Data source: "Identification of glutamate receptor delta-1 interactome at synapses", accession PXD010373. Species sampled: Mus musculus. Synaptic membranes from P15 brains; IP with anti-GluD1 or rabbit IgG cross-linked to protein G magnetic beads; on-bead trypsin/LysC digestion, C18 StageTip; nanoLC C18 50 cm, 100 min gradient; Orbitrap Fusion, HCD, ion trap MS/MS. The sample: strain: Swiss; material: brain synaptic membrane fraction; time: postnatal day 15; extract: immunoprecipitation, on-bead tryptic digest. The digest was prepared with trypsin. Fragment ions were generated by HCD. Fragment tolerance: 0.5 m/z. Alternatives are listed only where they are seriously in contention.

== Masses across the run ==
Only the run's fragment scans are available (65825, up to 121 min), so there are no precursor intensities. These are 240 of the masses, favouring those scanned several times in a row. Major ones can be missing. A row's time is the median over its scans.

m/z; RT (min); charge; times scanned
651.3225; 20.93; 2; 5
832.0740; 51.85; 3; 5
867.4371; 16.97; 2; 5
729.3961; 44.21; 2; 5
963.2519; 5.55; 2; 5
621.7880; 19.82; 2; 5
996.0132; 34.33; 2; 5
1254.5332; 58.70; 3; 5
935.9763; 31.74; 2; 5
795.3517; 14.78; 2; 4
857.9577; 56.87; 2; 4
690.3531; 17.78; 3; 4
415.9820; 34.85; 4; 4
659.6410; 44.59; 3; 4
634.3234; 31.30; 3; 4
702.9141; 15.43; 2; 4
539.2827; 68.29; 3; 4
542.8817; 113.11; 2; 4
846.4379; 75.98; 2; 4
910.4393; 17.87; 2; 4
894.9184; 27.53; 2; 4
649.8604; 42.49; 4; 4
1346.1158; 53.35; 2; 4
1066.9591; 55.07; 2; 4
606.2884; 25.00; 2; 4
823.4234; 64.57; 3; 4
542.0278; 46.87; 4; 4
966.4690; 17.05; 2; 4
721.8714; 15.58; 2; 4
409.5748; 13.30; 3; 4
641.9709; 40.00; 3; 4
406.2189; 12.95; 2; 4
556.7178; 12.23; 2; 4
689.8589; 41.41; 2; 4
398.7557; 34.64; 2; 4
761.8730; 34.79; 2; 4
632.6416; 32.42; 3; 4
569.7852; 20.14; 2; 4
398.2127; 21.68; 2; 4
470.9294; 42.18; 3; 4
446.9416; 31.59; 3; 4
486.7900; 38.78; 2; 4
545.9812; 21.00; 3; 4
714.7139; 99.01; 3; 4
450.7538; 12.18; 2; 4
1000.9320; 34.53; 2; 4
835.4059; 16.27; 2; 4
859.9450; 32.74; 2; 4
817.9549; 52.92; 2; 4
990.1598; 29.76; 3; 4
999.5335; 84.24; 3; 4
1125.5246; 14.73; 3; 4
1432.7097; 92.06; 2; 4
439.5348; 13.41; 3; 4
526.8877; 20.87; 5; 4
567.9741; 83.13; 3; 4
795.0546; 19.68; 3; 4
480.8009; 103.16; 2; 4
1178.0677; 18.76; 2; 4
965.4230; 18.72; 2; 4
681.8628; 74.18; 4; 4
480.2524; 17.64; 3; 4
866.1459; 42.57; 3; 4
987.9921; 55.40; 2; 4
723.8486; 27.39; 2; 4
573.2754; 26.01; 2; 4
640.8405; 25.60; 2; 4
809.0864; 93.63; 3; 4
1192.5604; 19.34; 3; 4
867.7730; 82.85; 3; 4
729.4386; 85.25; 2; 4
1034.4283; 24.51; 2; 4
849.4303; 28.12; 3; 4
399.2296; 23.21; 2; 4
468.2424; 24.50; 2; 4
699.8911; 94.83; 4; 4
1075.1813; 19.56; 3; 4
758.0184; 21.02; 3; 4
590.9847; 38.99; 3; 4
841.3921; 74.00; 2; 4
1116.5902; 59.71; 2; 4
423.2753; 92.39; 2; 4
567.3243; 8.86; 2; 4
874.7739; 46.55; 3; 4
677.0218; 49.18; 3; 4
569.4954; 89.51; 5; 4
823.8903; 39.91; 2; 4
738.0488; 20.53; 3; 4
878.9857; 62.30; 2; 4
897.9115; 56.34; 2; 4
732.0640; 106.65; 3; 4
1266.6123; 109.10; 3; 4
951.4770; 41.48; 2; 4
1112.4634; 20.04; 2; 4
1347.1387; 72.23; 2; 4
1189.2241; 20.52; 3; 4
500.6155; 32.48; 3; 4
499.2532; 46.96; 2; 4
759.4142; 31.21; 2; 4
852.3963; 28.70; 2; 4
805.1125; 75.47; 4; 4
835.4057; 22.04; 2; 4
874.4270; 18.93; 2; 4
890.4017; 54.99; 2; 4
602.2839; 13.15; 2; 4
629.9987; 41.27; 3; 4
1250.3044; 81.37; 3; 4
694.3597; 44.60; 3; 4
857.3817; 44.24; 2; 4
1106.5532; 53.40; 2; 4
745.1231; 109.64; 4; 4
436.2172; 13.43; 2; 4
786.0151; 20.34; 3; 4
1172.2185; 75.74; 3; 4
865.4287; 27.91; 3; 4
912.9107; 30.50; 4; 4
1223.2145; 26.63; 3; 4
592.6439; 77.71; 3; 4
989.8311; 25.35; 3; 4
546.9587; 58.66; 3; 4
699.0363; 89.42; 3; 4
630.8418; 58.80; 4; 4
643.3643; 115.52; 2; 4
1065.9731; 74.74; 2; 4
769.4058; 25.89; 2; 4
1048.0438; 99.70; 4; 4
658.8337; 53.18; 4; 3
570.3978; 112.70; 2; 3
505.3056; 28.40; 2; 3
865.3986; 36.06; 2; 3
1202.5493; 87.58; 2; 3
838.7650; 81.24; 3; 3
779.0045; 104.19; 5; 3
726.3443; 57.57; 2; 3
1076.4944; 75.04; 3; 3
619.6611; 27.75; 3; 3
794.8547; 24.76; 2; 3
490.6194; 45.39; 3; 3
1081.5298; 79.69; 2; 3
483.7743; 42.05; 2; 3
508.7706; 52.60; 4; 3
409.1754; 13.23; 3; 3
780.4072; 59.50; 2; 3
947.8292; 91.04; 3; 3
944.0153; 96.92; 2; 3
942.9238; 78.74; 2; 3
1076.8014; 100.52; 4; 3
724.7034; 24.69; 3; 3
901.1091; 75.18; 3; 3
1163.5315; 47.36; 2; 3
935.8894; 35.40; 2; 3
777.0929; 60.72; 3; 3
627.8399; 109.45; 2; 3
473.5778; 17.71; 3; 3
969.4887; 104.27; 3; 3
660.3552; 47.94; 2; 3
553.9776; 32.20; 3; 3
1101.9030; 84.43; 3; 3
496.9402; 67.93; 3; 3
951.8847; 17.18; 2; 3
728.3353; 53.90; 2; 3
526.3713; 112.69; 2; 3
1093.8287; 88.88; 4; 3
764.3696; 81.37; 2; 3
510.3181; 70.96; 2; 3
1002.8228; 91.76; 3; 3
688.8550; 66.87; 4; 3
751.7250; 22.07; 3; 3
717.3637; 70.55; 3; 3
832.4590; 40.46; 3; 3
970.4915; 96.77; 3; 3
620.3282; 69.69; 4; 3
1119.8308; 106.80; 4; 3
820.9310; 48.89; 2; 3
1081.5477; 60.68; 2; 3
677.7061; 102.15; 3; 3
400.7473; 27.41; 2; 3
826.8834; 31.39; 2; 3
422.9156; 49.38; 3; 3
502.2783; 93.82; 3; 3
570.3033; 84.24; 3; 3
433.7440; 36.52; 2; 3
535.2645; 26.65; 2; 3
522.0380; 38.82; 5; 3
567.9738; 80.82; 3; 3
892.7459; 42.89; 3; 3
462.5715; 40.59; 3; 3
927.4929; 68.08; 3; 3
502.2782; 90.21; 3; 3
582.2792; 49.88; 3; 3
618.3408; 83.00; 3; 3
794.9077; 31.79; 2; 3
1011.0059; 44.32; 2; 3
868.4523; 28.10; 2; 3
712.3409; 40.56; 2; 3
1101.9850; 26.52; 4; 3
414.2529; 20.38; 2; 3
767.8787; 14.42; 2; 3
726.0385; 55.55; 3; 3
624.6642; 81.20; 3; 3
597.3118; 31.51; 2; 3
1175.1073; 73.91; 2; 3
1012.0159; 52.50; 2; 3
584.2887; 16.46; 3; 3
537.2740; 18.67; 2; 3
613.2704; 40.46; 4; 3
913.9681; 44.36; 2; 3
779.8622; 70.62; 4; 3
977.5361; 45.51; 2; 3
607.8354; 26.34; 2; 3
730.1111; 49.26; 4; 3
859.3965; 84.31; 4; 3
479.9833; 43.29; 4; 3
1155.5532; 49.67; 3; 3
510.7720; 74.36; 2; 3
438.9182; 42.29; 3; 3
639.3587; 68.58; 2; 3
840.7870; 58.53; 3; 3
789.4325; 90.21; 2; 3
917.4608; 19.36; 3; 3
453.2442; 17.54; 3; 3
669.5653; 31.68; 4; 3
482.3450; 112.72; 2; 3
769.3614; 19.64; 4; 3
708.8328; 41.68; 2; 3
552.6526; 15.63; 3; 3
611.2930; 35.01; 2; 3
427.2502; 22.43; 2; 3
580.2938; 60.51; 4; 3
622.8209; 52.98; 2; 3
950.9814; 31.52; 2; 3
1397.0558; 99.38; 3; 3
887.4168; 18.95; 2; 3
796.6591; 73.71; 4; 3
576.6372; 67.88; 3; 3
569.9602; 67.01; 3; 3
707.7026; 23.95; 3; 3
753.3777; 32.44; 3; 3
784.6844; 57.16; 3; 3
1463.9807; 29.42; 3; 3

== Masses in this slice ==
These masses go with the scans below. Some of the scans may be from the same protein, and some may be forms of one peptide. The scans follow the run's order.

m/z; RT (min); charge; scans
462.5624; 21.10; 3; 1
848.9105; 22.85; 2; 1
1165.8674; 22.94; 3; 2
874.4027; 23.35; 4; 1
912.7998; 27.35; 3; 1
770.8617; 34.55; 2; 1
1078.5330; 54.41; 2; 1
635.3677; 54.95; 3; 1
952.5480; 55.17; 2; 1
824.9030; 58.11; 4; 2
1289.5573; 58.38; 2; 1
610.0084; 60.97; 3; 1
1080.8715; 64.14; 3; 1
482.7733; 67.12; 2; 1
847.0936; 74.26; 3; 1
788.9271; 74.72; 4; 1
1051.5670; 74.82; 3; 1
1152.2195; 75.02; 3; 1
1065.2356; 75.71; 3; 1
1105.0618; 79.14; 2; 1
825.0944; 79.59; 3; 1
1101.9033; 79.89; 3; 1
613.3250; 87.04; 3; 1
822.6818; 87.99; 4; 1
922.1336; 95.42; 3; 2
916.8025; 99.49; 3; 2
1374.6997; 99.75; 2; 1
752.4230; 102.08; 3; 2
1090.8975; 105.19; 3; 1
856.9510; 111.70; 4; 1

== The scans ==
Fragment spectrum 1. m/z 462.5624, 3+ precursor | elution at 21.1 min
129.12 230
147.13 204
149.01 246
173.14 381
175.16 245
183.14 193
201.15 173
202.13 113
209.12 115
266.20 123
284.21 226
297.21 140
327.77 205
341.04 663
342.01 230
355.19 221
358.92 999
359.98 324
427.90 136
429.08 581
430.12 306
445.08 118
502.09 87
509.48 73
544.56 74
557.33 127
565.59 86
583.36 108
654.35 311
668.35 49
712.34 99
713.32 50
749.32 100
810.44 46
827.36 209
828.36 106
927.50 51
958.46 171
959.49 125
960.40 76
Peaks accounted for:
129.12: y1-H2O
147.13: y1
266.20: y2-H2O
284.21: y2
297.21: b3-H2O
355.19: y3
583.36: y5
712.34: y6
713.32: y6 isotope
810.44: y7-NH3
827.36: y7
828.36: y7 isotope
958.46: y8
959.49: y8 isotope
Match: INSLMDEDIAHK, very strong
Protein: Glutamate receptor ionotropic, delta-1 (Grid1, Q61627)

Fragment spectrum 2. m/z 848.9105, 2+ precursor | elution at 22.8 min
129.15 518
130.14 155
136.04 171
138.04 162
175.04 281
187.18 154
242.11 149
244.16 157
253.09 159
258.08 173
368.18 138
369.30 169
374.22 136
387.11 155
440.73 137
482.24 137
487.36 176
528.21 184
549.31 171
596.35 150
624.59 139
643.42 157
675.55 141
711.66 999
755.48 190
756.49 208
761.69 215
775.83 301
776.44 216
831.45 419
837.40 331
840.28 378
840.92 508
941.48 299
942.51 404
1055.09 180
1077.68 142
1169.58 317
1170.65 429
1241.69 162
Peaks accounted for:
129.15: a1
242.11: a2
253.09: b2-NH3
258.08: y2-H2O
369.30: b3
374.22: y3-NH3
482.24: b4
528.21: y4
643.42: y5
711.66: b13²⁺
755.48: b7
756.49: y6
775.83: b14²⁺
840.28: precursor-H2O²⁺
941.48: b9
942.51: y8
1169.58: b11
Match: RIVITGDADIDHDQE, very strong
Protein: a variant or close relative of Band 4.1-like protein 3 (Epb41l3, Q9WV92)

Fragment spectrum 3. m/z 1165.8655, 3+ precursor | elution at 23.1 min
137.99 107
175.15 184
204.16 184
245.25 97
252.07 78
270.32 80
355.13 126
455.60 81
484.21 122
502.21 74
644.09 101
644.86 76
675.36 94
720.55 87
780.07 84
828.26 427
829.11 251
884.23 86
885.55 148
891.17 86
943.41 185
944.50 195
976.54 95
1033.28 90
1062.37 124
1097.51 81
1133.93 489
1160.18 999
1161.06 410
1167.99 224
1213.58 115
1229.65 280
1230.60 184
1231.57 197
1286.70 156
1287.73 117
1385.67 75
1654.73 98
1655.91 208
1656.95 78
Peaks accounted for:
175.15: y1
270.32: y2-H2O
644.09: y11²⁺
675.36: y6
828.26: y15²⁺
944.50: b8
1062.37: y9
1133.93: y20²⁺
1160.18: precursor-H2O³⁺
1213.58: b11-NH3
1286.70: y11
1287.73: y11 isotope
1385.67: y12
1654.73: y15
Match: EQ[Deamidated]RGEEVDQSAPEQEQPATVSHEEEQASTIR, weak / EQRGEEVDQSAPEQ[Deamidated]EQPATVSHEEEQASTIR, very weak / EQRGEEVDQSAPEQEQPATVSHEEEQASTIR as its M+1 isotope, very weak / EQRGEEVDQSAPEQEQ[Deamidated]PATVSHEEEQASTIR, very weak
Protein: Band 4.1-like protein 3 (Epb41l3, Q9WV92), if the peptide is right

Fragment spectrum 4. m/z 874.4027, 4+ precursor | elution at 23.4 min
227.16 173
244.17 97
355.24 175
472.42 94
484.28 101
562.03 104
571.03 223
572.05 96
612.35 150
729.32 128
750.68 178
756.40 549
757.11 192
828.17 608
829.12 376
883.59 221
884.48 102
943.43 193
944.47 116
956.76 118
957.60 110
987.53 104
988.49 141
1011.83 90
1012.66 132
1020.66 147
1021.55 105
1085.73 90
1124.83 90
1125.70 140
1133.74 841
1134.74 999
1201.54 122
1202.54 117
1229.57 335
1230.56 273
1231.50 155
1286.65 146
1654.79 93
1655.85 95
Peaks accounted for:
472.42: b8²⁺
729.32: b6
756.40: y20³⁺
828.17: y15²⁺
943.43: b8
944.47: b8 isotope
956.76: y17²⁺
1020.66: y18²⁺
1133.74: y20²⁺
1201.54: a11
1229.57: b11
1230.56: b11 isotope
1286.65: y11
1654.79: y15
1655.85: y15 isotope
Match: EQRGEEVDQSAPEQEQPATVSHEEEQASTIR, strong
Protein: Band 4.1-like protein 3 (Epb41l3, Q9WV92)

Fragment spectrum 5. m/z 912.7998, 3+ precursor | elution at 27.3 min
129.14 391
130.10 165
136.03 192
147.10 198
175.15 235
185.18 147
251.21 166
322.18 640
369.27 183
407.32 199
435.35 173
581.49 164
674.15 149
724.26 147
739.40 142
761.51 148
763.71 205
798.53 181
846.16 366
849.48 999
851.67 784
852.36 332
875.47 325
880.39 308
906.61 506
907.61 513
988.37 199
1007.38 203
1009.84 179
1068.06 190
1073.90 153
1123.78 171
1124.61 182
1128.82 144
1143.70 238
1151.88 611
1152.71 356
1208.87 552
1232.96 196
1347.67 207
Peaks accounted for:
129.14: y1-H2O
147.10: y1
185.18: b2
322.18: b3
407.32: a4
435.35: b4
674.15: y11²⁺
761.51: y6
851.67: y22³⁺
988.37: y8 or b18²⁺
1009.84: y17²⁺
1073.90: y18²⁺
1151.88: y20²⁺
Match: LAHLGVQIKGEDEEDNNLEVRETK, strong
Protein: Dolichyl-diphosphooligosaccharide--protein glycosyltransferase subunit 1 (Rpn1, Q91YQ5)

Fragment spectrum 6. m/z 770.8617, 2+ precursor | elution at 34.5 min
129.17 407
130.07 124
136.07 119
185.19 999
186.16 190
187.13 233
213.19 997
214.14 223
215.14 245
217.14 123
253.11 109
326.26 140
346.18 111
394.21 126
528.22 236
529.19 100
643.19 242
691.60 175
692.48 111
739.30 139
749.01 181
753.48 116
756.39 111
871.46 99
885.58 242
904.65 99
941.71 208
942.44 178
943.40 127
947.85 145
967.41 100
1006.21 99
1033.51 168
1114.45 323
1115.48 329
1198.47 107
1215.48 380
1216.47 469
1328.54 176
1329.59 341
Relative to scan 2, this peptide measures about 156.10 Da lighter. Shared peaks include scan 2's y4, y5, y6 and y8. Moved by the same mass: that scan's b3 to 213.19 (b2 here), b4 to 326.26 (b3 here).
Peaks accounted for:
185.19: a2
213.19: b2
326.26: b3
528.22: y4
529.19: y4 isotope
643.19: y5
739.30: y6-NH3
756.39: y6
871.46: y7
942.44: y8
943.40: y8 isotope
1114.45: y10
1198.47: y11-NH3
1215.48: y11
1328.54: y12
Match: IVITGDADIDHDQE, very strong
Protein: a variant or close relative of Band 4.1-like protein 3 (Epb41l3, Q9WV92)

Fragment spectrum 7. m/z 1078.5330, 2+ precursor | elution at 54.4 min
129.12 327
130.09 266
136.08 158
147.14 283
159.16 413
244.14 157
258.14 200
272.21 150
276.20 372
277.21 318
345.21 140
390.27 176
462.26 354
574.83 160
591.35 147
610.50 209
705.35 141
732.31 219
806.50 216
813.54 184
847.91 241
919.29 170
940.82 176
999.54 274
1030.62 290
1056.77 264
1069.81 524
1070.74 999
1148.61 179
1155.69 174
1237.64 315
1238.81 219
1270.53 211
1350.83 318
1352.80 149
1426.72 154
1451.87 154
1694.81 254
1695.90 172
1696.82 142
Peaks accounted for:
129.12: a1
147.14: y1
159.16: imm(W)
258.14: b2 or y2-H2O
276.20: y2
462.26: y3
591.35: y4
705.35: y5
806.50: y6
847.91: b15²⁺
919.29: y7 or b8-NH3
1069.81: precursor-H2O²⁺
1148.61: b10-H2O
1237.64: b11
1238.81: b11 isotope
1350.83: b12
1451.87: b13
1694.81: b15
1695.90: b15 isotope
Match: RTFLETSTETALTNEWEK, very strong
Protein: Band 4.1-like protein 3 (Epb41l3, Q9WV92)

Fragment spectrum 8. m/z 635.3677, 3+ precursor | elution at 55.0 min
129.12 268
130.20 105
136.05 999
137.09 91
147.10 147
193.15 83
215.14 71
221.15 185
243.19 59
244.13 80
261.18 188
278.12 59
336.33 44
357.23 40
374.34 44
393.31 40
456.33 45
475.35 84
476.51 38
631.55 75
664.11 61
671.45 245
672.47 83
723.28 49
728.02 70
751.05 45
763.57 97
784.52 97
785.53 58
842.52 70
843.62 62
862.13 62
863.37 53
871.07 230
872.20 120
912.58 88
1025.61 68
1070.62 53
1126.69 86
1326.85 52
Peaks accounted for:
129.12: y1-H2O
136.05: imm(Y)
147.10: y1
193.15: a2
221.15: b2
243.19: y2-H2O
244.13: y2-NH3
261.18: y2
278.12: b3
336.33: y6²⁺
357.23: y3-NH3
374.34: y3
475.35: y4
664.11: y12²⁺
671.45: y6
672.47: y6 isotope
728.02: y13²⁺
763.57: y14²⁺
784.52: y7
785.53: y7 isotope
842.52: y16²⁺
862.13: y17-H2O²⁺
871.07: y17²⁺
912.58: y8
1025.61: y9
1126.69: y10
1326.85: y12
Match: YGGTAQSLTLKLPVTINK, very strong
Protein: AP-2 complex subunit alpha-1 (Ap2a1, P17426)

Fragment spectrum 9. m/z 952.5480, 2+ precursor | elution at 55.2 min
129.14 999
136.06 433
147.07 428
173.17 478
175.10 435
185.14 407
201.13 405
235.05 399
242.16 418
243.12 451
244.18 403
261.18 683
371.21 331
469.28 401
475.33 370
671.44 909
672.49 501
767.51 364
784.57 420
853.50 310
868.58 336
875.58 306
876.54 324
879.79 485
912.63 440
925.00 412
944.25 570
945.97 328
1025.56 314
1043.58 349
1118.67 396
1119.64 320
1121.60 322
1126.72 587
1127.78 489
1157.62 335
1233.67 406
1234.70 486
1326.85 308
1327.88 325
The same neutral mass as scan 8, at another charge and at about the same time. The peaks in common include scan 8's y2, y4, y6, y7, y8, y9, y10 and y12.
Peaks accounted for:
129.14: y1-H2O
147.07: y1
243.12: y2-H2O
261.18: y2
475.33: y4
671.44: y6
672.49: y6 isotope
784.57: y7
912.63: y8
1025.56: y9
1126.72: y10
1127.78: y10 isotope
1233.67: b12
1326.85: y12
Match: YGGTAQSLTLKLPVTINK, very strong
Protein: AP-2 complex subunit alpha-1 (Ap2a1, P17426)

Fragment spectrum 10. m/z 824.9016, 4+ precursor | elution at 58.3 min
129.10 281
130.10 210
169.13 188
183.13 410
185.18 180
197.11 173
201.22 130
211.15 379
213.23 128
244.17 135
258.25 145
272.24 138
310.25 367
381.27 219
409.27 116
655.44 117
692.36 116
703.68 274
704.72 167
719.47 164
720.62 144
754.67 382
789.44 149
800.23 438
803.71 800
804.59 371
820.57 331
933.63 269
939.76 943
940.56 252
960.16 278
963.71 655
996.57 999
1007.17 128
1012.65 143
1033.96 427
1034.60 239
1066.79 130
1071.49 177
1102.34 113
Peaks accounted for:
129.10: y1-H2O
169.13: a2
197.11: b2
258.25: y2-H2O
310.25: b3
381.27: a4
409.27: b4
655.44: y11²⁺
754.67: y13²⁺
820.57: precursor-H2O⁴⁺
939.76: y17²⁺
963.71: y26³⁺
996.57: y27³⁺
1066.79: y29³⁺
1071.49: y9
Match: VPLVAPEDLRDDVIAN[Deamidated]APTTHTEEYSGEEK, very weak
Protein: Protein arginine N-methyltransferase 5 (Prmt5, Q8CIG8), if the peptide is right

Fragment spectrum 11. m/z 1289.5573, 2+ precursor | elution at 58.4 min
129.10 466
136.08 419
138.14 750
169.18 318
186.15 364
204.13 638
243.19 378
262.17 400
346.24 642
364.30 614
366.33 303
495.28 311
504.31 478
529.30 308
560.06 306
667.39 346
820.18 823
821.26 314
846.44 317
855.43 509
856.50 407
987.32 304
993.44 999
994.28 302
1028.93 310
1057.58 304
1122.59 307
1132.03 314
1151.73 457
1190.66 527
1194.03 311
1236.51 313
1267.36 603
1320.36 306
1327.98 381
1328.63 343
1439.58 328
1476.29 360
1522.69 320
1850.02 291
Peaks accounted for:
129.10: y1-H2O
136.08: imm(Y)
262.17: y2
346.24: b3-H2O
364.30: b3
495.28: b4
504.31: y4
667.39: y5
846.44: b7
855.43: y7
993.44: b8
994.28: b8 isotope
1057.58: y9
1122.59: b9
Match: VTYMVHDFEEGGGVAMGMYNQDK, very strong
Protein: Isocitrate dehydrogenase [NADP] cytoplasmic (Idh1, O88844)

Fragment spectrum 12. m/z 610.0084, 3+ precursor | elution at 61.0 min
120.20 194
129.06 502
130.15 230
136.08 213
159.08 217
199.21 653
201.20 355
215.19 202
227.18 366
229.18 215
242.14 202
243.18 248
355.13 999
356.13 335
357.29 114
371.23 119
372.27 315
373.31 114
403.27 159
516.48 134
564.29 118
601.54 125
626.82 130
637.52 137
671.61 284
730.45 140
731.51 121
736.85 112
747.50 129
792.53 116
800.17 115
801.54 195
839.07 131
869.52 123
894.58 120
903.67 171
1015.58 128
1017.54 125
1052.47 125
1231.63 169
Peaks accounted for:
129.06: y1-H2O
199.21: a2
227.18: b2
403.27: y3
516.48: y4
730.45: y6
736.85: y13²⁺
792.53: y14-H2O²⁺
801.54: y14²⁺
1015.58: y9
1231.63: y11
Match: ILELQDTGDLDVLKQK, strong
Protein: Glutamate receptor ionotropic, delta-1 (Grid1, Q61627)

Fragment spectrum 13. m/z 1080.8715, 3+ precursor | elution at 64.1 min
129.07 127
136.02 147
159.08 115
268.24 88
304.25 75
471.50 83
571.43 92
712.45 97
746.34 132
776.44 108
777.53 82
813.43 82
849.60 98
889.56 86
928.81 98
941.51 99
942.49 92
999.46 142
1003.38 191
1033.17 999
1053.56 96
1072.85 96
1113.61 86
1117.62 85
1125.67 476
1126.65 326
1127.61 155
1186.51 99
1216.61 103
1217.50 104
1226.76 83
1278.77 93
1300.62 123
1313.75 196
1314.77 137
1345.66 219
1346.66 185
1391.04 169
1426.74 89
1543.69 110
Peaks accounted for:
129.07: a1
471.50: y9²⁺
571.43: y5
776.44: b7
849.60: y17²⁺
889.56: b8
941.51: y9
1003.38: b9
1053.56: y21-H2O²⁺
1117.62: b11
1125.67: y11
1126.65: y11 isotope
1216.61: b12
1226.76: y12
1313.75: y13
1314.77: y13 isotope
1345.66: b13
1346.66: b13 isotope
1543.69: b15
Match: RDTSSNDINGGVEPTPSTVSTPSPSADLLGLR, strong
Protein: AP-2 complex subunit alpha-1 (Ap2a1, P17426)

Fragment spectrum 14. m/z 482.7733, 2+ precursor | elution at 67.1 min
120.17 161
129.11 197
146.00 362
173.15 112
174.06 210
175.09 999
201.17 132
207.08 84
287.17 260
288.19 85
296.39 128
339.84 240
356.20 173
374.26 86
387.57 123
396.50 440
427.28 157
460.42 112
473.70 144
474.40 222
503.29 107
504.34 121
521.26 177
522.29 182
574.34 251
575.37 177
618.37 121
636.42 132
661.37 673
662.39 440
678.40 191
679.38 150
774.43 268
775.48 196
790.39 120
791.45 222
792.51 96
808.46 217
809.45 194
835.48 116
Peaks accounted for:
120.17: imm(F)
146.00: a1
174.06: b1
175.09: y1
287.17: b2
296.39: y4²⁺
339.84: y5²⁺
356.20: b3-H2O
374.26: b3
396.50: y6²⁺
427.28: y3-NH3
473.70: precursor-H2O²⁺
503.29: b4-H2O
521.26: b4
574.34: y4-NH3
661.37: y5-NH3
678.40: y5
774.43: y6-NH3
790.39: b6
791.45: y6
792.51: y6 isotope
Match: [Acetyl]-MLSFLRR, very strong
Protein: Band 4.1-like protein 5 (Epb41l5, Q8BGS1)

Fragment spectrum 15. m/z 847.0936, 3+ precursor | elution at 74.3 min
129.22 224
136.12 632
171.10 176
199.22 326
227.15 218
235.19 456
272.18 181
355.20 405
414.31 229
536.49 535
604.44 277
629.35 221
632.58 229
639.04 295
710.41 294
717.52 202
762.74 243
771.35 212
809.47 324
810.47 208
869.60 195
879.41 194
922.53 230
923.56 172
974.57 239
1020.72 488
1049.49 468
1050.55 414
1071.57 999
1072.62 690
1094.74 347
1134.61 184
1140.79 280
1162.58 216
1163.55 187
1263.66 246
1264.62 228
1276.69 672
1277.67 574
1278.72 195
Peaks accounted for:
129.22: y1-H2O
136.12: imm(Y)
629.35: b6
632.58: b12²⁺
639.04: y12²⁺
710.41: y6
809.47: y7
810.47: y7 isotope
879.41: b8
922.53: y8
923.56: y8 isotope
974.57: b9-H2O
1049.49: b10
1134.61: a11
1162.58: b11
1163.55: b11 isotope
1263.66: b12
1264.62: b12 isotope
1276.69: y12
1277.67: y12 isotope
Match: ARDGNDYSLGLTPTGVLVFEGETK, strong
Protein: Band 4.1-like protein 5 (Epb41l5, Q8BGS1)

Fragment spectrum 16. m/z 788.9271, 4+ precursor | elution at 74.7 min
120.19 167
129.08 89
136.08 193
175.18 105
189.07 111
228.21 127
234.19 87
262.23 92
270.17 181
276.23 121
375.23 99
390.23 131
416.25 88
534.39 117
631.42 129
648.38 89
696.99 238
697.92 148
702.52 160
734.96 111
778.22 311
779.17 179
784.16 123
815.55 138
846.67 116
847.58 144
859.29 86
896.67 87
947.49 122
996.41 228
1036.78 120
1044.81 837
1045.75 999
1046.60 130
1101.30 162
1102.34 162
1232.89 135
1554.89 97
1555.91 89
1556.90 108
Peaks accounted for:
120.19: imm(F)
175.18: y1
189.07: b2
270.17: b3-H2O
416.25: b4
631.42: y5
696.99: y19³⁺
702.52: y6
778.22: y14²⁺
815.55: y7
846.67: y15²⁺
996.41: y18²⁺
1044.81: y9 or y19²⁺
1101.30: y20²⁺
1554.89: y14
1555.91: y14 isotope
Match: TSVQFQNFLPTVVHPGDLQTQLAVQTKR, strong
Protein: AP-2 complex subunit alpha-1 (Ap2a1, P17426)

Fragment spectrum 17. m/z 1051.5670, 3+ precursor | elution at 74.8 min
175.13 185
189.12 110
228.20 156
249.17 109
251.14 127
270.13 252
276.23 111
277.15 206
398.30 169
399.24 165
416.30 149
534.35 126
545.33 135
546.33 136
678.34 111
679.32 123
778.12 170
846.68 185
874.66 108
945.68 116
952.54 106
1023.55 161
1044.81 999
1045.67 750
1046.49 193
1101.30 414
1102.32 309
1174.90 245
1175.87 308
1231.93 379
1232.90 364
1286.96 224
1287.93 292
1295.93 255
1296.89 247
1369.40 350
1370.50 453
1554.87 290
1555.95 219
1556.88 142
Same neutral mass as scan 16, in a different charge state and at about the same time. Recurring here: that scan's b2, b4, y1, y14, y14²⁺, y15²⁺ and y20²⁺.
Peaks accounted for:
175.13: y1
189.12: b2
270.13: b3-H2O
398.30: b4-H2O
416.30: b4
545.33: b5-H2O
546.33: b5-NH3
778.12: y14²⁺
846.68: y15²⁺
945.68: y17²⁺
952.54: b8
1044.81: y19²⁺ or y9
1101.30: y20²⁺
1174.90: y21²⁺
1231.93: y22²⁺
1286.96: y23-H2O²⁺
1295.93: y23²⁺
1369.40: y24²⁺
1554.87: y14
1555.95: y14 isotope
Match: TSVQFQNFLPTVVHPGDLQTQLAVQTKR, strong
Protein: AP-2 complex subunit alpha-1 (Ap2a1, P17426)

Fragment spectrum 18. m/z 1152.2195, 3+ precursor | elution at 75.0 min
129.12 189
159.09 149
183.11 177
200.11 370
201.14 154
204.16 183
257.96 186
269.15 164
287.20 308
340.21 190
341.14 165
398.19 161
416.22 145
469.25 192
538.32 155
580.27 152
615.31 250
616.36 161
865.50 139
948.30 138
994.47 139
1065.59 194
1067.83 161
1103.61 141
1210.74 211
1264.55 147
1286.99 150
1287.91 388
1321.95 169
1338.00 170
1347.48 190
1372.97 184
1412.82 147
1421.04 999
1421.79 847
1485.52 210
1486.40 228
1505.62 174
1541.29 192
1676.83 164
Peaks accounted for:
129.12: y1-H2O
183.11: b2-NH3
200.11: b2
204.16: y2
269.15: b3-H2O
287.20: b3
340.21: b4-H2O
469.25: b5-NH3
615.31: b6
865.50: b9-NH3
1286.99: y25²⁺
1421.04: y28²⁺
1485.52: y29²⁺
1676.83: y16
Match: AQSAQEPAVAQAVVEEAVATEAEEEEEGAKQAGK, weak
Protein: IQ motif and SEC7 domain-containing protein 3 (Iqsec3, Q3TES0), if the peptide is right

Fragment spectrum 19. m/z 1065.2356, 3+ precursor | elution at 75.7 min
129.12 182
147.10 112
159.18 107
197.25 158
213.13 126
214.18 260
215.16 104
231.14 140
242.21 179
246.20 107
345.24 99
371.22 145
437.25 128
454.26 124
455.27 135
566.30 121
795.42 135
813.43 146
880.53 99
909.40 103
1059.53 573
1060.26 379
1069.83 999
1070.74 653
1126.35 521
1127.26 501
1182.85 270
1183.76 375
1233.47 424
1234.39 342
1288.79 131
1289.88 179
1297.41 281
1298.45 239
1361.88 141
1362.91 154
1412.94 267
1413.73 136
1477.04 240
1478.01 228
Peaks accounted for:
129.12: y1-H2O
147.10: y1
214.18: a2
242.21: b2
246.20: y2
345.24: y3
371.22: b3
454.26: b4-H2O
455.27: b4-NH3
795.42: b14-NH3²⁺ or b14-H2O²⁺
813.43: b7-NH3
1059.53: precursor-H2O³⁺
1069.83: y19²⁺
1126.35: y20²⁺
1182.85: y21²⁺
1233.47: y22²⁺
1297.41: y23²⁺
1361.88: y24²⁺
1477.04: y26²⁺
Match: QLETEQTILPSLRPTIDINVNSQEEVVK, strong
Protein: Band 4.1-like protein 5 (Epb41l5, Q8BGS1)

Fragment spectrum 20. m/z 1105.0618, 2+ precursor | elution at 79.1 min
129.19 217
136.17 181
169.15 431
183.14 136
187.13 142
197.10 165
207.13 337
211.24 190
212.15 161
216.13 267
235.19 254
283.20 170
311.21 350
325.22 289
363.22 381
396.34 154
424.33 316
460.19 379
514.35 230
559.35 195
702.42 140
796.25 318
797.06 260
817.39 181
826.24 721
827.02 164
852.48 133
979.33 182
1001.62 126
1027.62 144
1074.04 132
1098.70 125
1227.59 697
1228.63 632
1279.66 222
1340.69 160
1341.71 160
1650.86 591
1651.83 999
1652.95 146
Peaks accounted for:
207.13: a2
235.19: b2
363.22: b3
460.19: b4
514.35: y5
559.35: b5
702.42: y7
817.39: y8
826.24: y17²⁺
852.48: b9-NH3
1001.62: y10
1227.59: y12
1228.63: y12 isotope
1279.66: b13
1340.69: y13
1341.71: y13 isotope
1650.86: y17
Match: SFQPVPGGVLPEALDTSHGTSI, very strong
Protein: Glutamate receptor ionotropic, delta-1 (Grid1, Q61627)

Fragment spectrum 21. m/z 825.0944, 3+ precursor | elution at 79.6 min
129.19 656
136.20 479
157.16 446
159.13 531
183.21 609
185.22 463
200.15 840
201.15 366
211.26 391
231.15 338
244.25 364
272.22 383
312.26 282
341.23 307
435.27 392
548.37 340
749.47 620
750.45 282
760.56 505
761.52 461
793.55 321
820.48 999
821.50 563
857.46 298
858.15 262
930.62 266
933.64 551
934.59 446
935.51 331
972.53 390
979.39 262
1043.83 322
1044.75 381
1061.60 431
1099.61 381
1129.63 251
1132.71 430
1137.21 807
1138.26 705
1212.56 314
Peaks accounted for:
157.16: y1-H2O
159.13: imm(W)
200.15: b2
749.47: y6
750.45: y6 isotope
820.48: y7
821.50: y7 isotope
933.64: y8
979.39: y17²⁺
1061.60: y9
1099.61: b9
1132.71: y10
1137.21: y19²⁺
Match: AQWEVERAELQAQIAFLQGER as its M+1 isotope, very strong
Protein: Striatin (Strn, O55106)

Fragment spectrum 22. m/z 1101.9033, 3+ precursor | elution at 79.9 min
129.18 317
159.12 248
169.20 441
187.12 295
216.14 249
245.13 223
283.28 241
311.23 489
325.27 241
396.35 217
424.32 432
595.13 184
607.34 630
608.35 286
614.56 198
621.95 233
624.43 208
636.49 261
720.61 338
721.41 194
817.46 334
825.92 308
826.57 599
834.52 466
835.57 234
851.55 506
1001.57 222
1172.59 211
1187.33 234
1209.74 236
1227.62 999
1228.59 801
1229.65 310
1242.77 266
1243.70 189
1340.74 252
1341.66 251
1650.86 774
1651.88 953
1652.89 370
Relative to scan 20, this peptide measures about 1094.58 Da heavier. The peaks in common include that scan's y8, y10, y12, y13, y17 and y17²⁺.
Peaks accounted for:
216.14: b2
614.56: y12²⁺
624.43: b6-NH3
720.61: y14²⁺
817.46: y8
825.92: y17²⁺
834.52: b8-NH3
835.57: b8-NH3 isotope
851.55: b8
1001.57: y10
1227.62: y12
1228.59: y12 isotope
1340.74: y13
1341.66: y13 isotope
1650.86: y17
1651.88: y17 isotope
Match: QSPVKTPIPM[Oxidation]SFQPVPGGVLPEALDTSHGTSI, strong
Protein: Glutamate receptor ionotropic, delta-1 (Grid1, Q61627)

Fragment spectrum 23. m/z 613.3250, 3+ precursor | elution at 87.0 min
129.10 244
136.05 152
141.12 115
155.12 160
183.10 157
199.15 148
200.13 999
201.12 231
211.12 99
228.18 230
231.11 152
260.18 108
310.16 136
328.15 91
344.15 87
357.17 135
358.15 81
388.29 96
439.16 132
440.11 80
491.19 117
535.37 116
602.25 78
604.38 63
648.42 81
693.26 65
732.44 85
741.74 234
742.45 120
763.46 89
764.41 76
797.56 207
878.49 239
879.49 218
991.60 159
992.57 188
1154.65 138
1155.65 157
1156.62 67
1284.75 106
Peaks accounted for:
129.10: y1-H2O
136.05: imm(Y)
200.13: a2
211.12: b2-NH3
228.18: b2
260.18: y2
357.17: b3
388.29: y3
535.37: y4
648.42: y5
693.26: y11²⁺
732.44: y12-H2O²⁺
741.74: y12²⁺
763.46: y6
878.49: y7
991.60: y8
1154.65: y9
Match: NIEPTEYIDDLFKLK, very strong
Protein: Rap guanine nucleotide exchange factor 2 (Rapgef2, Q8CHG7)

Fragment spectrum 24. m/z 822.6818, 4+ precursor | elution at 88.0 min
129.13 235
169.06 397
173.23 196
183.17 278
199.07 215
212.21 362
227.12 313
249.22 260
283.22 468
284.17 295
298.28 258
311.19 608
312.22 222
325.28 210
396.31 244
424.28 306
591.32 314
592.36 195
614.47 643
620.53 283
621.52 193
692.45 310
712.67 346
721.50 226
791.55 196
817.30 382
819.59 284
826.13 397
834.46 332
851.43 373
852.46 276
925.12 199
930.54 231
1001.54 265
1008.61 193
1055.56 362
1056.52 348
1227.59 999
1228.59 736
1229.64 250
Relative to scan 22, the neutral mass is about 15.99 Da lighter. Recurring here: that scan's b8, y8, y10, y12, y12²⁺ and y17²⁺.
Peaks accounted for:
199.07: b2-NH3
614.47: y12²⁺
721.50: b13²⁺ or b7-NH3
817.30: y8
819.59: b15²⁺
826.13: y17²⁺
834.46: b8-NH3
851.43: b8
925.12: b18²⁺
930.54: y9 or b9-H2O
1001.54: y10
1227.59: y12
1228.59: y12 isotope
Match: QSPVKTPIPMSFQPVPGGVLPEALDTSHGTSI, strong
Protein: Glutamate receptor ionotropic, delta-1 (Grid1, Q61627)

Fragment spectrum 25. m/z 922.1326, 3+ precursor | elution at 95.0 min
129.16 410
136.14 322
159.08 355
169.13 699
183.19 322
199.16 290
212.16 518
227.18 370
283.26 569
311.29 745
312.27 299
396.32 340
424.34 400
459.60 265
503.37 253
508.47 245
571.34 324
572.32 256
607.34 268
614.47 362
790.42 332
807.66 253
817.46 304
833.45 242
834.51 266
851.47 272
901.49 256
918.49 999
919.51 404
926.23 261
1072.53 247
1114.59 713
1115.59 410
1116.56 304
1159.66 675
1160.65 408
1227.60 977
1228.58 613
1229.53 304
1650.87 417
Relative to scan 22, this peptide measures about 539.31 Da lighter. Shared peaks include scan 22's y8, y12, y12²⁺ and y17.
Peaks accounted for:
199.16: b2
508.47: b9²⁺
614.47: y12²⁺
790.42: b7
817.46: y8
901.49: b8-NH3
918.49: b8
919.51: b8 isotope
1114.59: b10
1115.59: b10 isotope
1227.60: y12
1228.58: y12 isotope
1650.87: y17
Match: TPIPM[Oxidation]SFQPVPGGVLPEALDTSHGTSI, strong
Protein: Glutamate receptor ionotropic, delta-1 (Grid1, Q61627)

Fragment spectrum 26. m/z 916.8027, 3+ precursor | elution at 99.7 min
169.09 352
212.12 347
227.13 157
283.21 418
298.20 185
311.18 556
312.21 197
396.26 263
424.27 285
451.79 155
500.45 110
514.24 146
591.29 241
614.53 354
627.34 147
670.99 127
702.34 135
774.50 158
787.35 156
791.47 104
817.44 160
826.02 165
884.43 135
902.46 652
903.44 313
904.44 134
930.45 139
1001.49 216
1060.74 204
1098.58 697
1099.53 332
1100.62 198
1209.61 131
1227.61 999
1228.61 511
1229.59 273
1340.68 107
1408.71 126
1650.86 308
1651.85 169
Against scan 25, the neutral mass is about 15.99 Da lighter. Recurring here: that scan's y8, y12, y12²⁺ and y17. Shifted by that mass, divided by the ion's charge: that scan's b7 to 774.50, b8 to 902.46, b9²⁺ to 500.45, b10 to 1098.58.
Peaks accounted for:
451.79: b8²⁺
500.45: b9²⁺
514.24: y5
614.53: y12²⁺
627.34: b6
670.99: y13²⁺
702.34: y7
774.50: b7
817.44: y8
826.02: y17²⁺
884.43: b8-H2O
902.46: b8
903.44: b8 isotope
930.45: y9
1001.49: y10
1098.58: b10
1099.53: b10 isotope
1209.61: y12-H2O
1227.61: y12
1228.61: y12 isotope
1340.68: y13
1408.71: b14
1650.86: y17
1651.85: y17 isotope
Match: TPIPMSFQPVPGGVLPEALDTSHGTSI, strong
Protein: Glutamate receptor ionotropic, delta-1 (Grid1, Q61627)

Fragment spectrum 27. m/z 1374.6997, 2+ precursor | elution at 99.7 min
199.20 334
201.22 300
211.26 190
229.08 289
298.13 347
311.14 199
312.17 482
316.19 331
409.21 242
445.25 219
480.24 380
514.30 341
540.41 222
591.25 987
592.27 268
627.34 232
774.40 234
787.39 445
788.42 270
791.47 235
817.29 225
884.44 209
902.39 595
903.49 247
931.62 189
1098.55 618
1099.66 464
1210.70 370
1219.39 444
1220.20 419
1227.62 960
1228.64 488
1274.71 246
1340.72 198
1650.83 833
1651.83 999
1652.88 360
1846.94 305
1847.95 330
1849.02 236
The same neutral mass as scan 26, in a different charge state and at about the same time. The peaks in common include that scan's b7, b8, b10, y5, y8, y12, y13 and y17.
Peaks accounted for:
199.20: b2
312.17: b3
409.21: b4
514.30: y5
540.41: b5
627.34: b6
774.40: b7
817.29: y8
884.44: b8-H2O
902.39: b8
903.49: b8 isotope
1098.55: b10
1099.66: b10 isotope
1219.39: y24²⁺
1227.62: y12
1228.64: y12 isotope
1340.72: y13
1650.83: y17
1651.83: y17 isotope
1846.94: y19
1847.95: y19 isotope
Match: TPIPMSFQPVPGGVLPEALDTSHGTSI, strong
Protein: Glutamate receptor ionotropic, delta-1 (Grid1, Q61627)

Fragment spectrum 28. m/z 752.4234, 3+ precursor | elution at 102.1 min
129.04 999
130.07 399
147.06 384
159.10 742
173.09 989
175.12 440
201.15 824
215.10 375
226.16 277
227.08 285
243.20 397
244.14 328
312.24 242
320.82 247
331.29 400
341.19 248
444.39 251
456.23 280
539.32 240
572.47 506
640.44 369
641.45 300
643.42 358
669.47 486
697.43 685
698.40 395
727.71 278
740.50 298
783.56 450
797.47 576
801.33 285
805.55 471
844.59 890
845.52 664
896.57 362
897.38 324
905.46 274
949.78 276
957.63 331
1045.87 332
Peaks accounted for:
147.06: y1
215.10: a2
226.16: y2-H2O
227.08: y2-NH3
243.20: b2
320.82: y6²⁺
331.29: y3
444.39: y4
640.44: y6
697.43: y7
698.40: y7 isotope
844.59: y8
957.63: y9
Match: IEKLPSISDLDSIFGPVLSPK, strong
Protein: SH3-containing GRB2-like protein 3-interacting protein 1 (Sgip1, Q8VD37)

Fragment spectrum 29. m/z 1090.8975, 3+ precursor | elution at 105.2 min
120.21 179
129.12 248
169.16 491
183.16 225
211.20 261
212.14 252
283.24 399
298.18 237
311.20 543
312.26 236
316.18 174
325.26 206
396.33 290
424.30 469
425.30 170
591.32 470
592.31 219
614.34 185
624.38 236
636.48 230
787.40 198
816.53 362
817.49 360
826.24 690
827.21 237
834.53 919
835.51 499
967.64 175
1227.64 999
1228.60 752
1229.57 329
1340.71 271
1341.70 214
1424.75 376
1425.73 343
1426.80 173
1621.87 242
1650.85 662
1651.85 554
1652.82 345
Relative to scan 24, this peptide measures about 17.03 Da lighter. Recurring here: that scan's y12, y12²⁺ and y17²⁺. Moved by the same mass: scan 24's b8 to 834.53.
Peaks accounted for:
120.21: imm(F)
614.34: y12²⁺
624.38: b6
816.53: b8-H2O
826.24: y17²⁺
834.53: b8
835.51: b8 isotope
1227.64: y12
1228.60: y12 isotope
1340.71: y13
1341.70: y13 isotope
1424.75: b13
1425.73: b13 isotope
1650.85: y17
1651.85: y17 isotope
Match: [Gln->pyro-Glu]-QSPVKTPIPMSFQPVPGGVLPEALDTSHGTSI, weak
Protein: Glutamate receptor ionotropic, delta-1 (Grid1, Q61627), if the peptide is right

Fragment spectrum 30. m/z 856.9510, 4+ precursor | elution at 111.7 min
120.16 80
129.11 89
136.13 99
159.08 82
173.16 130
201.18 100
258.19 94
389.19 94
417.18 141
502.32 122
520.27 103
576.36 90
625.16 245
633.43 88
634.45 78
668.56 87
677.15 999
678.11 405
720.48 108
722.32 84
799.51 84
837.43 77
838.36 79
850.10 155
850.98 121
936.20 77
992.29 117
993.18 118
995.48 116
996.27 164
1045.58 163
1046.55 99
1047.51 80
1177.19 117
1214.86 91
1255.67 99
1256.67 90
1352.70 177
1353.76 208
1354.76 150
Peaks accounted for:
120.16: imm(F)
129.11: y1-H2O
173.16: b2
258.19: y2-NH3
389.19: b4-H2O
502.32: b5-H2O
520.27: b5
633.43: b6
677.15: y12²⁺
720.48: b7
799.51: b8-H2O or y15²⁺
850.10: y16²⁺
1045.58: y9
1046.55: y9 isotope
1255.67: y11
1256.67: y11 isotope
1352.70: y12
Match: DGFSLISPPAPFLVDAVTSSAPPLPEDSTLKQK, strong
Protein: Band 4.1-like protein 5 (Epb41l5, Q8BGS1)

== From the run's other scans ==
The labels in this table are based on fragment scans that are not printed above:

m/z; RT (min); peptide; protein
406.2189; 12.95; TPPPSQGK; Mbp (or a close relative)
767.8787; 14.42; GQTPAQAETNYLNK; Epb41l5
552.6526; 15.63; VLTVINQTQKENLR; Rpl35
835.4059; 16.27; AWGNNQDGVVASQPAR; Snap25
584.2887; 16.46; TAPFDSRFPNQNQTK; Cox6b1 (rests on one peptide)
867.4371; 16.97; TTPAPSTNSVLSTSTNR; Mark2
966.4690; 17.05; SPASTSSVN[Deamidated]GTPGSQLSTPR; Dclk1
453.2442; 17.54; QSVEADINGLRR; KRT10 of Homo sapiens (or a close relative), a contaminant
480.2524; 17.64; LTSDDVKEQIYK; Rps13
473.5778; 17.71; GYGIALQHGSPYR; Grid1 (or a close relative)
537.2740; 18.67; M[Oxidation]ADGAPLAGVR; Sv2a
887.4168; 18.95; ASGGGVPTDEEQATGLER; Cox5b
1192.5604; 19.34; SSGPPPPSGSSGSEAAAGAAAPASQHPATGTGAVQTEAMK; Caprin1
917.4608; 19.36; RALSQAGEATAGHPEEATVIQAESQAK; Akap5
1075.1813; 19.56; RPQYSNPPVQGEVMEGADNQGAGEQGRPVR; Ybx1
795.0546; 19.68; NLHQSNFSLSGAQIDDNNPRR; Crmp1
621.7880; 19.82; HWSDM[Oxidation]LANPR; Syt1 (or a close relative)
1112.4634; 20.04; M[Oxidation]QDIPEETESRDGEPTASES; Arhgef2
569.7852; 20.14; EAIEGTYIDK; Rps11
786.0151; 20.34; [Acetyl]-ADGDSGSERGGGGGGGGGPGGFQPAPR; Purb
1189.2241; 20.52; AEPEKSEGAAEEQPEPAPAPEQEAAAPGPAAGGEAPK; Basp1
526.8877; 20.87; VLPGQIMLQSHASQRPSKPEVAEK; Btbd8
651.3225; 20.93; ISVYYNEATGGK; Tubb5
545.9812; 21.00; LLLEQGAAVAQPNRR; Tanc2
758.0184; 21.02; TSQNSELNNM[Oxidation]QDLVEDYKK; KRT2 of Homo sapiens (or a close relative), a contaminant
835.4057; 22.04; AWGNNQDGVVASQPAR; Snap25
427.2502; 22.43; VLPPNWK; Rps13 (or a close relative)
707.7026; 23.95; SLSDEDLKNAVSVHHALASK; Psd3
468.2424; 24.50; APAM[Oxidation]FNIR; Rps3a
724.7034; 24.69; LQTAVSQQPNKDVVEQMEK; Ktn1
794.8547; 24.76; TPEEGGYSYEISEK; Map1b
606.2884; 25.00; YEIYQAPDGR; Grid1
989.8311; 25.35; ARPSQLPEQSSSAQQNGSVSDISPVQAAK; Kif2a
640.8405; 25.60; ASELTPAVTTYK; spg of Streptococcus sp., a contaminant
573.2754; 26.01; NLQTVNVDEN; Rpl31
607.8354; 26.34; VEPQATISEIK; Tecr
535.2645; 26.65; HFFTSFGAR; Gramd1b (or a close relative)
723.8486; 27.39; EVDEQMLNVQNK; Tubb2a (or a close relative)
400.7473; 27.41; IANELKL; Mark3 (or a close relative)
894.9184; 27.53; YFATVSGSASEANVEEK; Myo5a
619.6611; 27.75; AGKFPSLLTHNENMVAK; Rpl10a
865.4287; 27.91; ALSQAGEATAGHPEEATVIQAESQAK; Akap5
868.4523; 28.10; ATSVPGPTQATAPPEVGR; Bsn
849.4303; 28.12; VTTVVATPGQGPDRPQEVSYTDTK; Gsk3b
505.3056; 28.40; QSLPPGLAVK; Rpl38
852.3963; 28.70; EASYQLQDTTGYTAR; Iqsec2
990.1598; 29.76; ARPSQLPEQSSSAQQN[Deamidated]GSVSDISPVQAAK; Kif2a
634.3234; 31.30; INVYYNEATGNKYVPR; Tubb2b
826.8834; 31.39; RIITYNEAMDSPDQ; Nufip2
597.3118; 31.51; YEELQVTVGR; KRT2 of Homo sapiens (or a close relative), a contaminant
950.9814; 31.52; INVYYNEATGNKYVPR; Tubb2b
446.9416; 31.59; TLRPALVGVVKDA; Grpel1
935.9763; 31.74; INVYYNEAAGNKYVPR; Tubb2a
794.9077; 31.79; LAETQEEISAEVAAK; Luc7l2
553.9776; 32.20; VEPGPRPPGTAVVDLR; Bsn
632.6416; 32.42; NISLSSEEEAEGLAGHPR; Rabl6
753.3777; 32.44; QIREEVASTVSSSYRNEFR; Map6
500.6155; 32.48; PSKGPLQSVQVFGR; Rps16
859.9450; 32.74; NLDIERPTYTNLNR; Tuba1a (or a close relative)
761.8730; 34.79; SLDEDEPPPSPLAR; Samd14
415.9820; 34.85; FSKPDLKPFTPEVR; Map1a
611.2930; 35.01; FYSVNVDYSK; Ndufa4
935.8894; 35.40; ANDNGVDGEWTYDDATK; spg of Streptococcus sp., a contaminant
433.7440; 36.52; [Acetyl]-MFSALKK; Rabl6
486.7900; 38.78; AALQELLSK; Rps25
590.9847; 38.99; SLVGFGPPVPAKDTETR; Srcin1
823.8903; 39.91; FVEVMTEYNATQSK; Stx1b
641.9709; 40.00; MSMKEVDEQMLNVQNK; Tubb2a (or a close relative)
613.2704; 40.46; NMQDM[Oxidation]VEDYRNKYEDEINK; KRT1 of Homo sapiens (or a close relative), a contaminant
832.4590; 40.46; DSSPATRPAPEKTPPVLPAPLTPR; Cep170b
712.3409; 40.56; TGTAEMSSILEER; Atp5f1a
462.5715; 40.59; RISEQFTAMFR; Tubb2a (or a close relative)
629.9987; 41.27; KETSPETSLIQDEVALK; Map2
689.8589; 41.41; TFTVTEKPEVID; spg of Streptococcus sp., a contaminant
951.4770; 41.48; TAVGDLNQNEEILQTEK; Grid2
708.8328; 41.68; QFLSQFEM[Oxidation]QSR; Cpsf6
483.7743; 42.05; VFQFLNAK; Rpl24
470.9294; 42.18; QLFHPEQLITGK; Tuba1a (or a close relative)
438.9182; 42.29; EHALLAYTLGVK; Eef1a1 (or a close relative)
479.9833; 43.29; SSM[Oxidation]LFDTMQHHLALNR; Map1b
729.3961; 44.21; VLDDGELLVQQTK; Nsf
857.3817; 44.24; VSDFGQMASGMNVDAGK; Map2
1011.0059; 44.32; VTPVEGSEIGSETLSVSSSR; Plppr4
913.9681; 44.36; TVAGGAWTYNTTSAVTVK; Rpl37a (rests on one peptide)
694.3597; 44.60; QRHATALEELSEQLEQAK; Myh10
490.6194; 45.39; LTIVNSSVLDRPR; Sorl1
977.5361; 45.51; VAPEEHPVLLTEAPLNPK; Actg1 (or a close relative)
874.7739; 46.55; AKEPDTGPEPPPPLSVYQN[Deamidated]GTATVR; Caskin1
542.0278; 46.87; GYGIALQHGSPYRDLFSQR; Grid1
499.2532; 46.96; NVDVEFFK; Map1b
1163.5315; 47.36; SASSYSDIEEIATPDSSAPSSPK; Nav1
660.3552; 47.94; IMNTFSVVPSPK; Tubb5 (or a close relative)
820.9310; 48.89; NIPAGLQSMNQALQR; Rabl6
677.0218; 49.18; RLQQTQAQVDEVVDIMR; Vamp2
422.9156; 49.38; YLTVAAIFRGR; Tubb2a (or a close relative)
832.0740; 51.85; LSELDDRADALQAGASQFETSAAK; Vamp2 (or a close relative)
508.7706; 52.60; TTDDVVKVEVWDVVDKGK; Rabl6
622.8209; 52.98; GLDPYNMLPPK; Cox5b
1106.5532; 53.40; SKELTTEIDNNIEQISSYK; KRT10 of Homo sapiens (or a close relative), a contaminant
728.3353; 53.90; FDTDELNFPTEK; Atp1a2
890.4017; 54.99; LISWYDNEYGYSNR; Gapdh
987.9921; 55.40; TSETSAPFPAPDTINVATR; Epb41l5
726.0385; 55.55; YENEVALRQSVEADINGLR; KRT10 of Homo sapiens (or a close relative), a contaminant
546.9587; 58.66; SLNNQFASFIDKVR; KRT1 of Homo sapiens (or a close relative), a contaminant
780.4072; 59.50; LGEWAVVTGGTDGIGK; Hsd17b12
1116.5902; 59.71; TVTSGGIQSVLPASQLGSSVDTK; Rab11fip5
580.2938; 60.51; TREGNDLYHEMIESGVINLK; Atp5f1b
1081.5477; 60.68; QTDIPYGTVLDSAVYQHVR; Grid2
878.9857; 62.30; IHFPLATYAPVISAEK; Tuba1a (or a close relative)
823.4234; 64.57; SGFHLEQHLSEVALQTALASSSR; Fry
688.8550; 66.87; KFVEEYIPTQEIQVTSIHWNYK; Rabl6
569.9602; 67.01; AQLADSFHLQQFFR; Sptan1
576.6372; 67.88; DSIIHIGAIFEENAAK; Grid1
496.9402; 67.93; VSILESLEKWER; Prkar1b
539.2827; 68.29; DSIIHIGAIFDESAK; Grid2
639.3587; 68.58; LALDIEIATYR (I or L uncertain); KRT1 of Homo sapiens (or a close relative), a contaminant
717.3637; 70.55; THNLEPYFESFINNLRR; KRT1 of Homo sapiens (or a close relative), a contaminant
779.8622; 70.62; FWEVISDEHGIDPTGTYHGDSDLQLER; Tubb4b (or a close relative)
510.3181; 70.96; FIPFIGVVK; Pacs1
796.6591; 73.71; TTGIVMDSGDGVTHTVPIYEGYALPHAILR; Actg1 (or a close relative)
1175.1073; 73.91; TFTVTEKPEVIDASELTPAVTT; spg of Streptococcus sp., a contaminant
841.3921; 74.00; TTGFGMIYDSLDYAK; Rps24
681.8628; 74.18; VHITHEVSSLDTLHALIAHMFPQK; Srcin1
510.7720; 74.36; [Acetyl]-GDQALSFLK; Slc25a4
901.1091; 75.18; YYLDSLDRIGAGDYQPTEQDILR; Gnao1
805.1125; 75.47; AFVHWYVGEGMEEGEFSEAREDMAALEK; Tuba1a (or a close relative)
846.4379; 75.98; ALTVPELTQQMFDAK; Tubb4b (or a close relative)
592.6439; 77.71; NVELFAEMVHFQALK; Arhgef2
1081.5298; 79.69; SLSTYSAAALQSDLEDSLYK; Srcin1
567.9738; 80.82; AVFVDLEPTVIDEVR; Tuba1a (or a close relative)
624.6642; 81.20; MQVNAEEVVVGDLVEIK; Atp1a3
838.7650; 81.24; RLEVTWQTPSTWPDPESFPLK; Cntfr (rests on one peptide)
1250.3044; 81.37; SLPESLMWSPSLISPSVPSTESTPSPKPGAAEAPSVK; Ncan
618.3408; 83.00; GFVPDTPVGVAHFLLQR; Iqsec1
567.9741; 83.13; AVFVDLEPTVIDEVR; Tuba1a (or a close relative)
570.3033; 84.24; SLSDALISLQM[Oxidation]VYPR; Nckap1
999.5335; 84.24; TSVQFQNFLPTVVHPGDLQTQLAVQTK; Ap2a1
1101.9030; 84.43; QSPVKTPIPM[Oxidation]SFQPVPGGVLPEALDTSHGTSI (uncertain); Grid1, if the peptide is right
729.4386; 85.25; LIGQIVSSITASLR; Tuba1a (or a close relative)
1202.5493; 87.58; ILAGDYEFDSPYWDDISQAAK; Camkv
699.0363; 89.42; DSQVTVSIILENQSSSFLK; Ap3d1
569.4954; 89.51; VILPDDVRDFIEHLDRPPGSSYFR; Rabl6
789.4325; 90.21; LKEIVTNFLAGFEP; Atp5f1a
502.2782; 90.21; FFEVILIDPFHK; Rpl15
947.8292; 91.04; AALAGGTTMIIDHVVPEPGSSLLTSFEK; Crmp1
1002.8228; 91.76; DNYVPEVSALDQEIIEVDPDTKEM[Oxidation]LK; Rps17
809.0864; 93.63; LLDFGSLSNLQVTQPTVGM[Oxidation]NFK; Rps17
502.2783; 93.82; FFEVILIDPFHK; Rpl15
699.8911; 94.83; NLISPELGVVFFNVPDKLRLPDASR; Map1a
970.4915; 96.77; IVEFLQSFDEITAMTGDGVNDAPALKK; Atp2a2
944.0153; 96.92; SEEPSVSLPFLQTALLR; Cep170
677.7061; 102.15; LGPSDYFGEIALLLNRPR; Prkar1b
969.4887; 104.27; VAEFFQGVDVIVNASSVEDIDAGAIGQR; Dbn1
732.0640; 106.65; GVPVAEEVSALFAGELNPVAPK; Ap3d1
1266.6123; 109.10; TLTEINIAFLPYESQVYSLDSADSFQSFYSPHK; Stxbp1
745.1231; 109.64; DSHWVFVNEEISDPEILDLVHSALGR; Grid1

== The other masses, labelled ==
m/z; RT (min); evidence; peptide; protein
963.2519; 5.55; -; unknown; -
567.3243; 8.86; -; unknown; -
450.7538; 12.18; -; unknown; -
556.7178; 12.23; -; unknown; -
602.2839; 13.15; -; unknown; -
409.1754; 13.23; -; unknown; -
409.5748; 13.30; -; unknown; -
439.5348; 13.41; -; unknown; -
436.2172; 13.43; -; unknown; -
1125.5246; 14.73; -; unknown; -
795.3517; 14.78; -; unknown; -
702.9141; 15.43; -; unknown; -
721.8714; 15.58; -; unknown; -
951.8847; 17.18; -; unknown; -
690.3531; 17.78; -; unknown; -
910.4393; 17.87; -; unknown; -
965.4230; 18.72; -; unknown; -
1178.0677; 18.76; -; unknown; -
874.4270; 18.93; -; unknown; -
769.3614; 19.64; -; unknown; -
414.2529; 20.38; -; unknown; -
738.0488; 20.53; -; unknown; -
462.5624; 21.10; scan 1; INSLMDEDIAHK; Grid1
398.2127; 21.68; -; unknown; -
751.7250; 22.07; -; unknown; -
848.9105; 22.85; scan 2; RIVITGDADIDHDQE; a variant or close relative of Epb41l3
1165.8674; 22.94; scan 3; EQ[Deamidated]RGEEVDQSAPEQEQPATVSHEEEQASTIR (only a guess); Epb41l3, if the peptide is right
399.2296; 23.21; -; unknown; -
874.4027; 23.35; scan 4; EQRGEEVDQSAPEQEQPATVSHEEEQASTIR; Epb41l3
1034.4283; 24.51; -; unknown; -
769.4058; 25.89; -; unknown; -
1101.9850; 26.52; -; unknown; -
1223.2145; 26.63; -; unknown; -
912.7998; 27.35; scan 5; LAHLGVQIKGEDEEDNNLEVRETK; Rpn1
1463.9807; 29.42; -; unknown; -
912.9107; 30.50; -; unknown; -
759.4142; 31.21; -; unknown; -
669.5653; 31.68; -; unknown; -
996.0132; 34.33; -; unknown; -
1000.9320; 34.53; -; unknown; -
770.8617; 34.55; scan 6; IVITGDADIDHDQE; a variant or close relative of Epb41l3
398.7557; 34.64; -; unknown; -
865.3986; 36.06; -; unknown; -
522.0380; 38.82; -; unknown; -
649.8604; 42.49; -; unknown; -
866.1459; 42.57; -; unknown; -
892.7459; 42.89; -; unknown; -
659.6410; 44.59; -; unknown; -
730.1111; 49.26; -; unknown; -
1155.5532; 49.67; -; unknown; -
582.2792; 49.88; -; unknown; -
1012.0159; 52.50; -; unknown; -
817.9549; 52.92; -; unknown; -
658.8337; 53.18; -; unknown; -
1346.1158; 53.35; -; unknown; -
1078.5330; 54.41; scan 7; RTFLETSTETALTNEWEK; Epb41l3
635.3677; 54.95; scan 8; YGGTAQSLTLKLPVTINK; Ap2a1
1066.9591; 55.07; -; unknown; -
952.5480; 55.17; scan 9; YGGTAQSLTLKLPVTINK; Ap2a1
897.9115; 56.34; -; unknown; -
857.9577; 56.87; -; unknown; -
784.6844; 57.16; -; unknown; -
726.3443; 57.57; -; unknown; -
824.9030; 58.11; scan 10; VPLVAPEDLRDDVIAN[Deamidated]APTTHTEEYSGEEK (only a guess); Prmt5, if the peptide is right
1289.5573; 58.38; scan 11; VTYMVHDFEEGGGVAMGMYNQDK; Idh1
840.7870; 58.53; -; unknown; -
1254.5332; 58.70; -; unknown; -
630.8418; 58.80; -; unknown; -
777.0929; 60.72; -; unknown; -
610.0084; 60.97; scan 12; ILELQDTGDLDVLKQK; Grid1
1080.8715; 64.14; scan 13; RDTSSNDINGGVEPTPSTVSTPSPSADLLGLR; Ap2a1
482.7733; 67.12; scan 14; [Acetyl]-MLSFLRR; Epb41l5
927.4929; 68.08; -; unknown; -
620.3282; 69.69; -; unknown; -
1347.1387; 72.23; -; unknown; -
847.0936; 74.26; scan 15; ARDGNDYSLGLTPTGVLVFEGETK; Epb41l5
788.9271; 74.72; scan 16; TSVQFQNFLPTVVHPGDLQTQLAVQTKR; Ap2a1
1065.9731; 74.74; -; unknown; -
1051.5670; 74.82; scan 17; TSVQFQNFLPTVVHPGDLQTQLAVQTKR; Ap2a1
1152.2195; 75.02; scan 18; AQSAQEPAVAQAVVEEAVATEAEEEEEGAKQAGK (uncertain); Iqsec3, if the peptide is right
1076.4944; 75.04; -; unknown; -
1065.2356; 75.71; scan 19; QLETEQTILPSLRPTIDINVNSQEEVVK; Epb41l5
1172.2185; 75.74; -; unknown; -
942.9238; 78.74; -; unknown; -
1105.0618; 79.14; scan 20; SFQPVPGGVLPEALDTSHGTSI; Grid1
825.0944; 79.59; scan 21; AQWEVERAELQAQIAFLQGER as its M+1 isotope; Strn
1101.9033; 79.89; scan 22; QSPVKTPIPM[Oxidation]SFQPVPGGVLPEALDTSHGTSI; Grid1
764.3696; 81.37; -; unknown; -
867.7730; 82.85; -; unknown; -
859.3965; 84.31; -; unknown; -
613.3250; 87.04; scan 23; NIEPTEYIDDLFKLK; Rapgef2
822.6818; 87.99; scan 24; QSPVKTPIPMSFQPVPGGVLPEALDTSHGTSI; Grid1
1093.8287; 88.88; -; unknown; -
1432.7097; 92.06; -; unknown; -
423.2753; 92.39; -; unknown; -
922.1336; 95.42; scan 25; TPIPM[Oxidation]SFQPVPGGVLPEALDTSHGTSI; Grid1
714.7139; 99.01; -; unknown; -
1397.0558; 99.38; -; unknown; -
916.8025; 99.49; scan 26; TPIPMSFQPVPGGVLPEALDTSHGTSI; Grid1
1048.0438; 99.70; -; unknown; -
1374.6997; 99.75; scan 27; TPIPMSFQPVPGGVLPEALDTSHGTSI; Grid1
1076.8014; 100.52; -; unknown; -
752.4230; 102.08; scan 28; IEKLPSISDLDSIFGPVLSPK; Sgip1
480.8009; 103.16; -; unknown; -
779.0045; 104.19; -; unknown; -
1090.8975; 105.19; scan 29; [Gln->pyro-Glu]-QSPVKTPIPMSFQPVPGGVLPEALDTSHGTSI (uncertain); Grid1, if the peptide is right
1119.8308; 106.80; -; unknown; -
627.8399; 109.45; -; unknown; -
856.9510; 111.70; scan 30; DGFSLISPPAPFLVDAVTSSAPPLPEDSTLKQK; Epb41l5
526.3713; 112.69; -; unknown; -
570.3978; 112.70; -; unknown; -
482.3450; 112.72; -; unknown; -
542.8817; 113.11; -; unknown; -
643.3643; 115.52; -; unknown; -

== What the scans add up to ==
- Scans 1, 12, 20, 22, 24, 25, 26 and 27: 5 peptides of Glutamate receptor ionotropic, delta-1 (Grid1, Q61627). These scans cover residues 788-803, 880-891 and 978-1009 of its 1009 residues. Scan 29 may belong here too.
- Scans 2, 4, 6 and 7: 4 peptides of Band 4.1-like protein 3 (Epb41l3, Q9WV92) or of its close relatives. Scan 3 may belong here too.
- Scans 8, 9, 13, 16 and 17: 3 peptides of AP-2 complex subunit alpha-1 (Ap2a1, P17426). These scans cover residues 633-664, 784-811 and 846-863 of its 977 residues.
- Scans 14, 15, 19 and 30: 4 peptides of Band 4.1-like protein 5 (Epb41l5, Q8BGS1). These scans cover residues 1-7, 239-262, 510-537 and 692-724 of its 731 residues.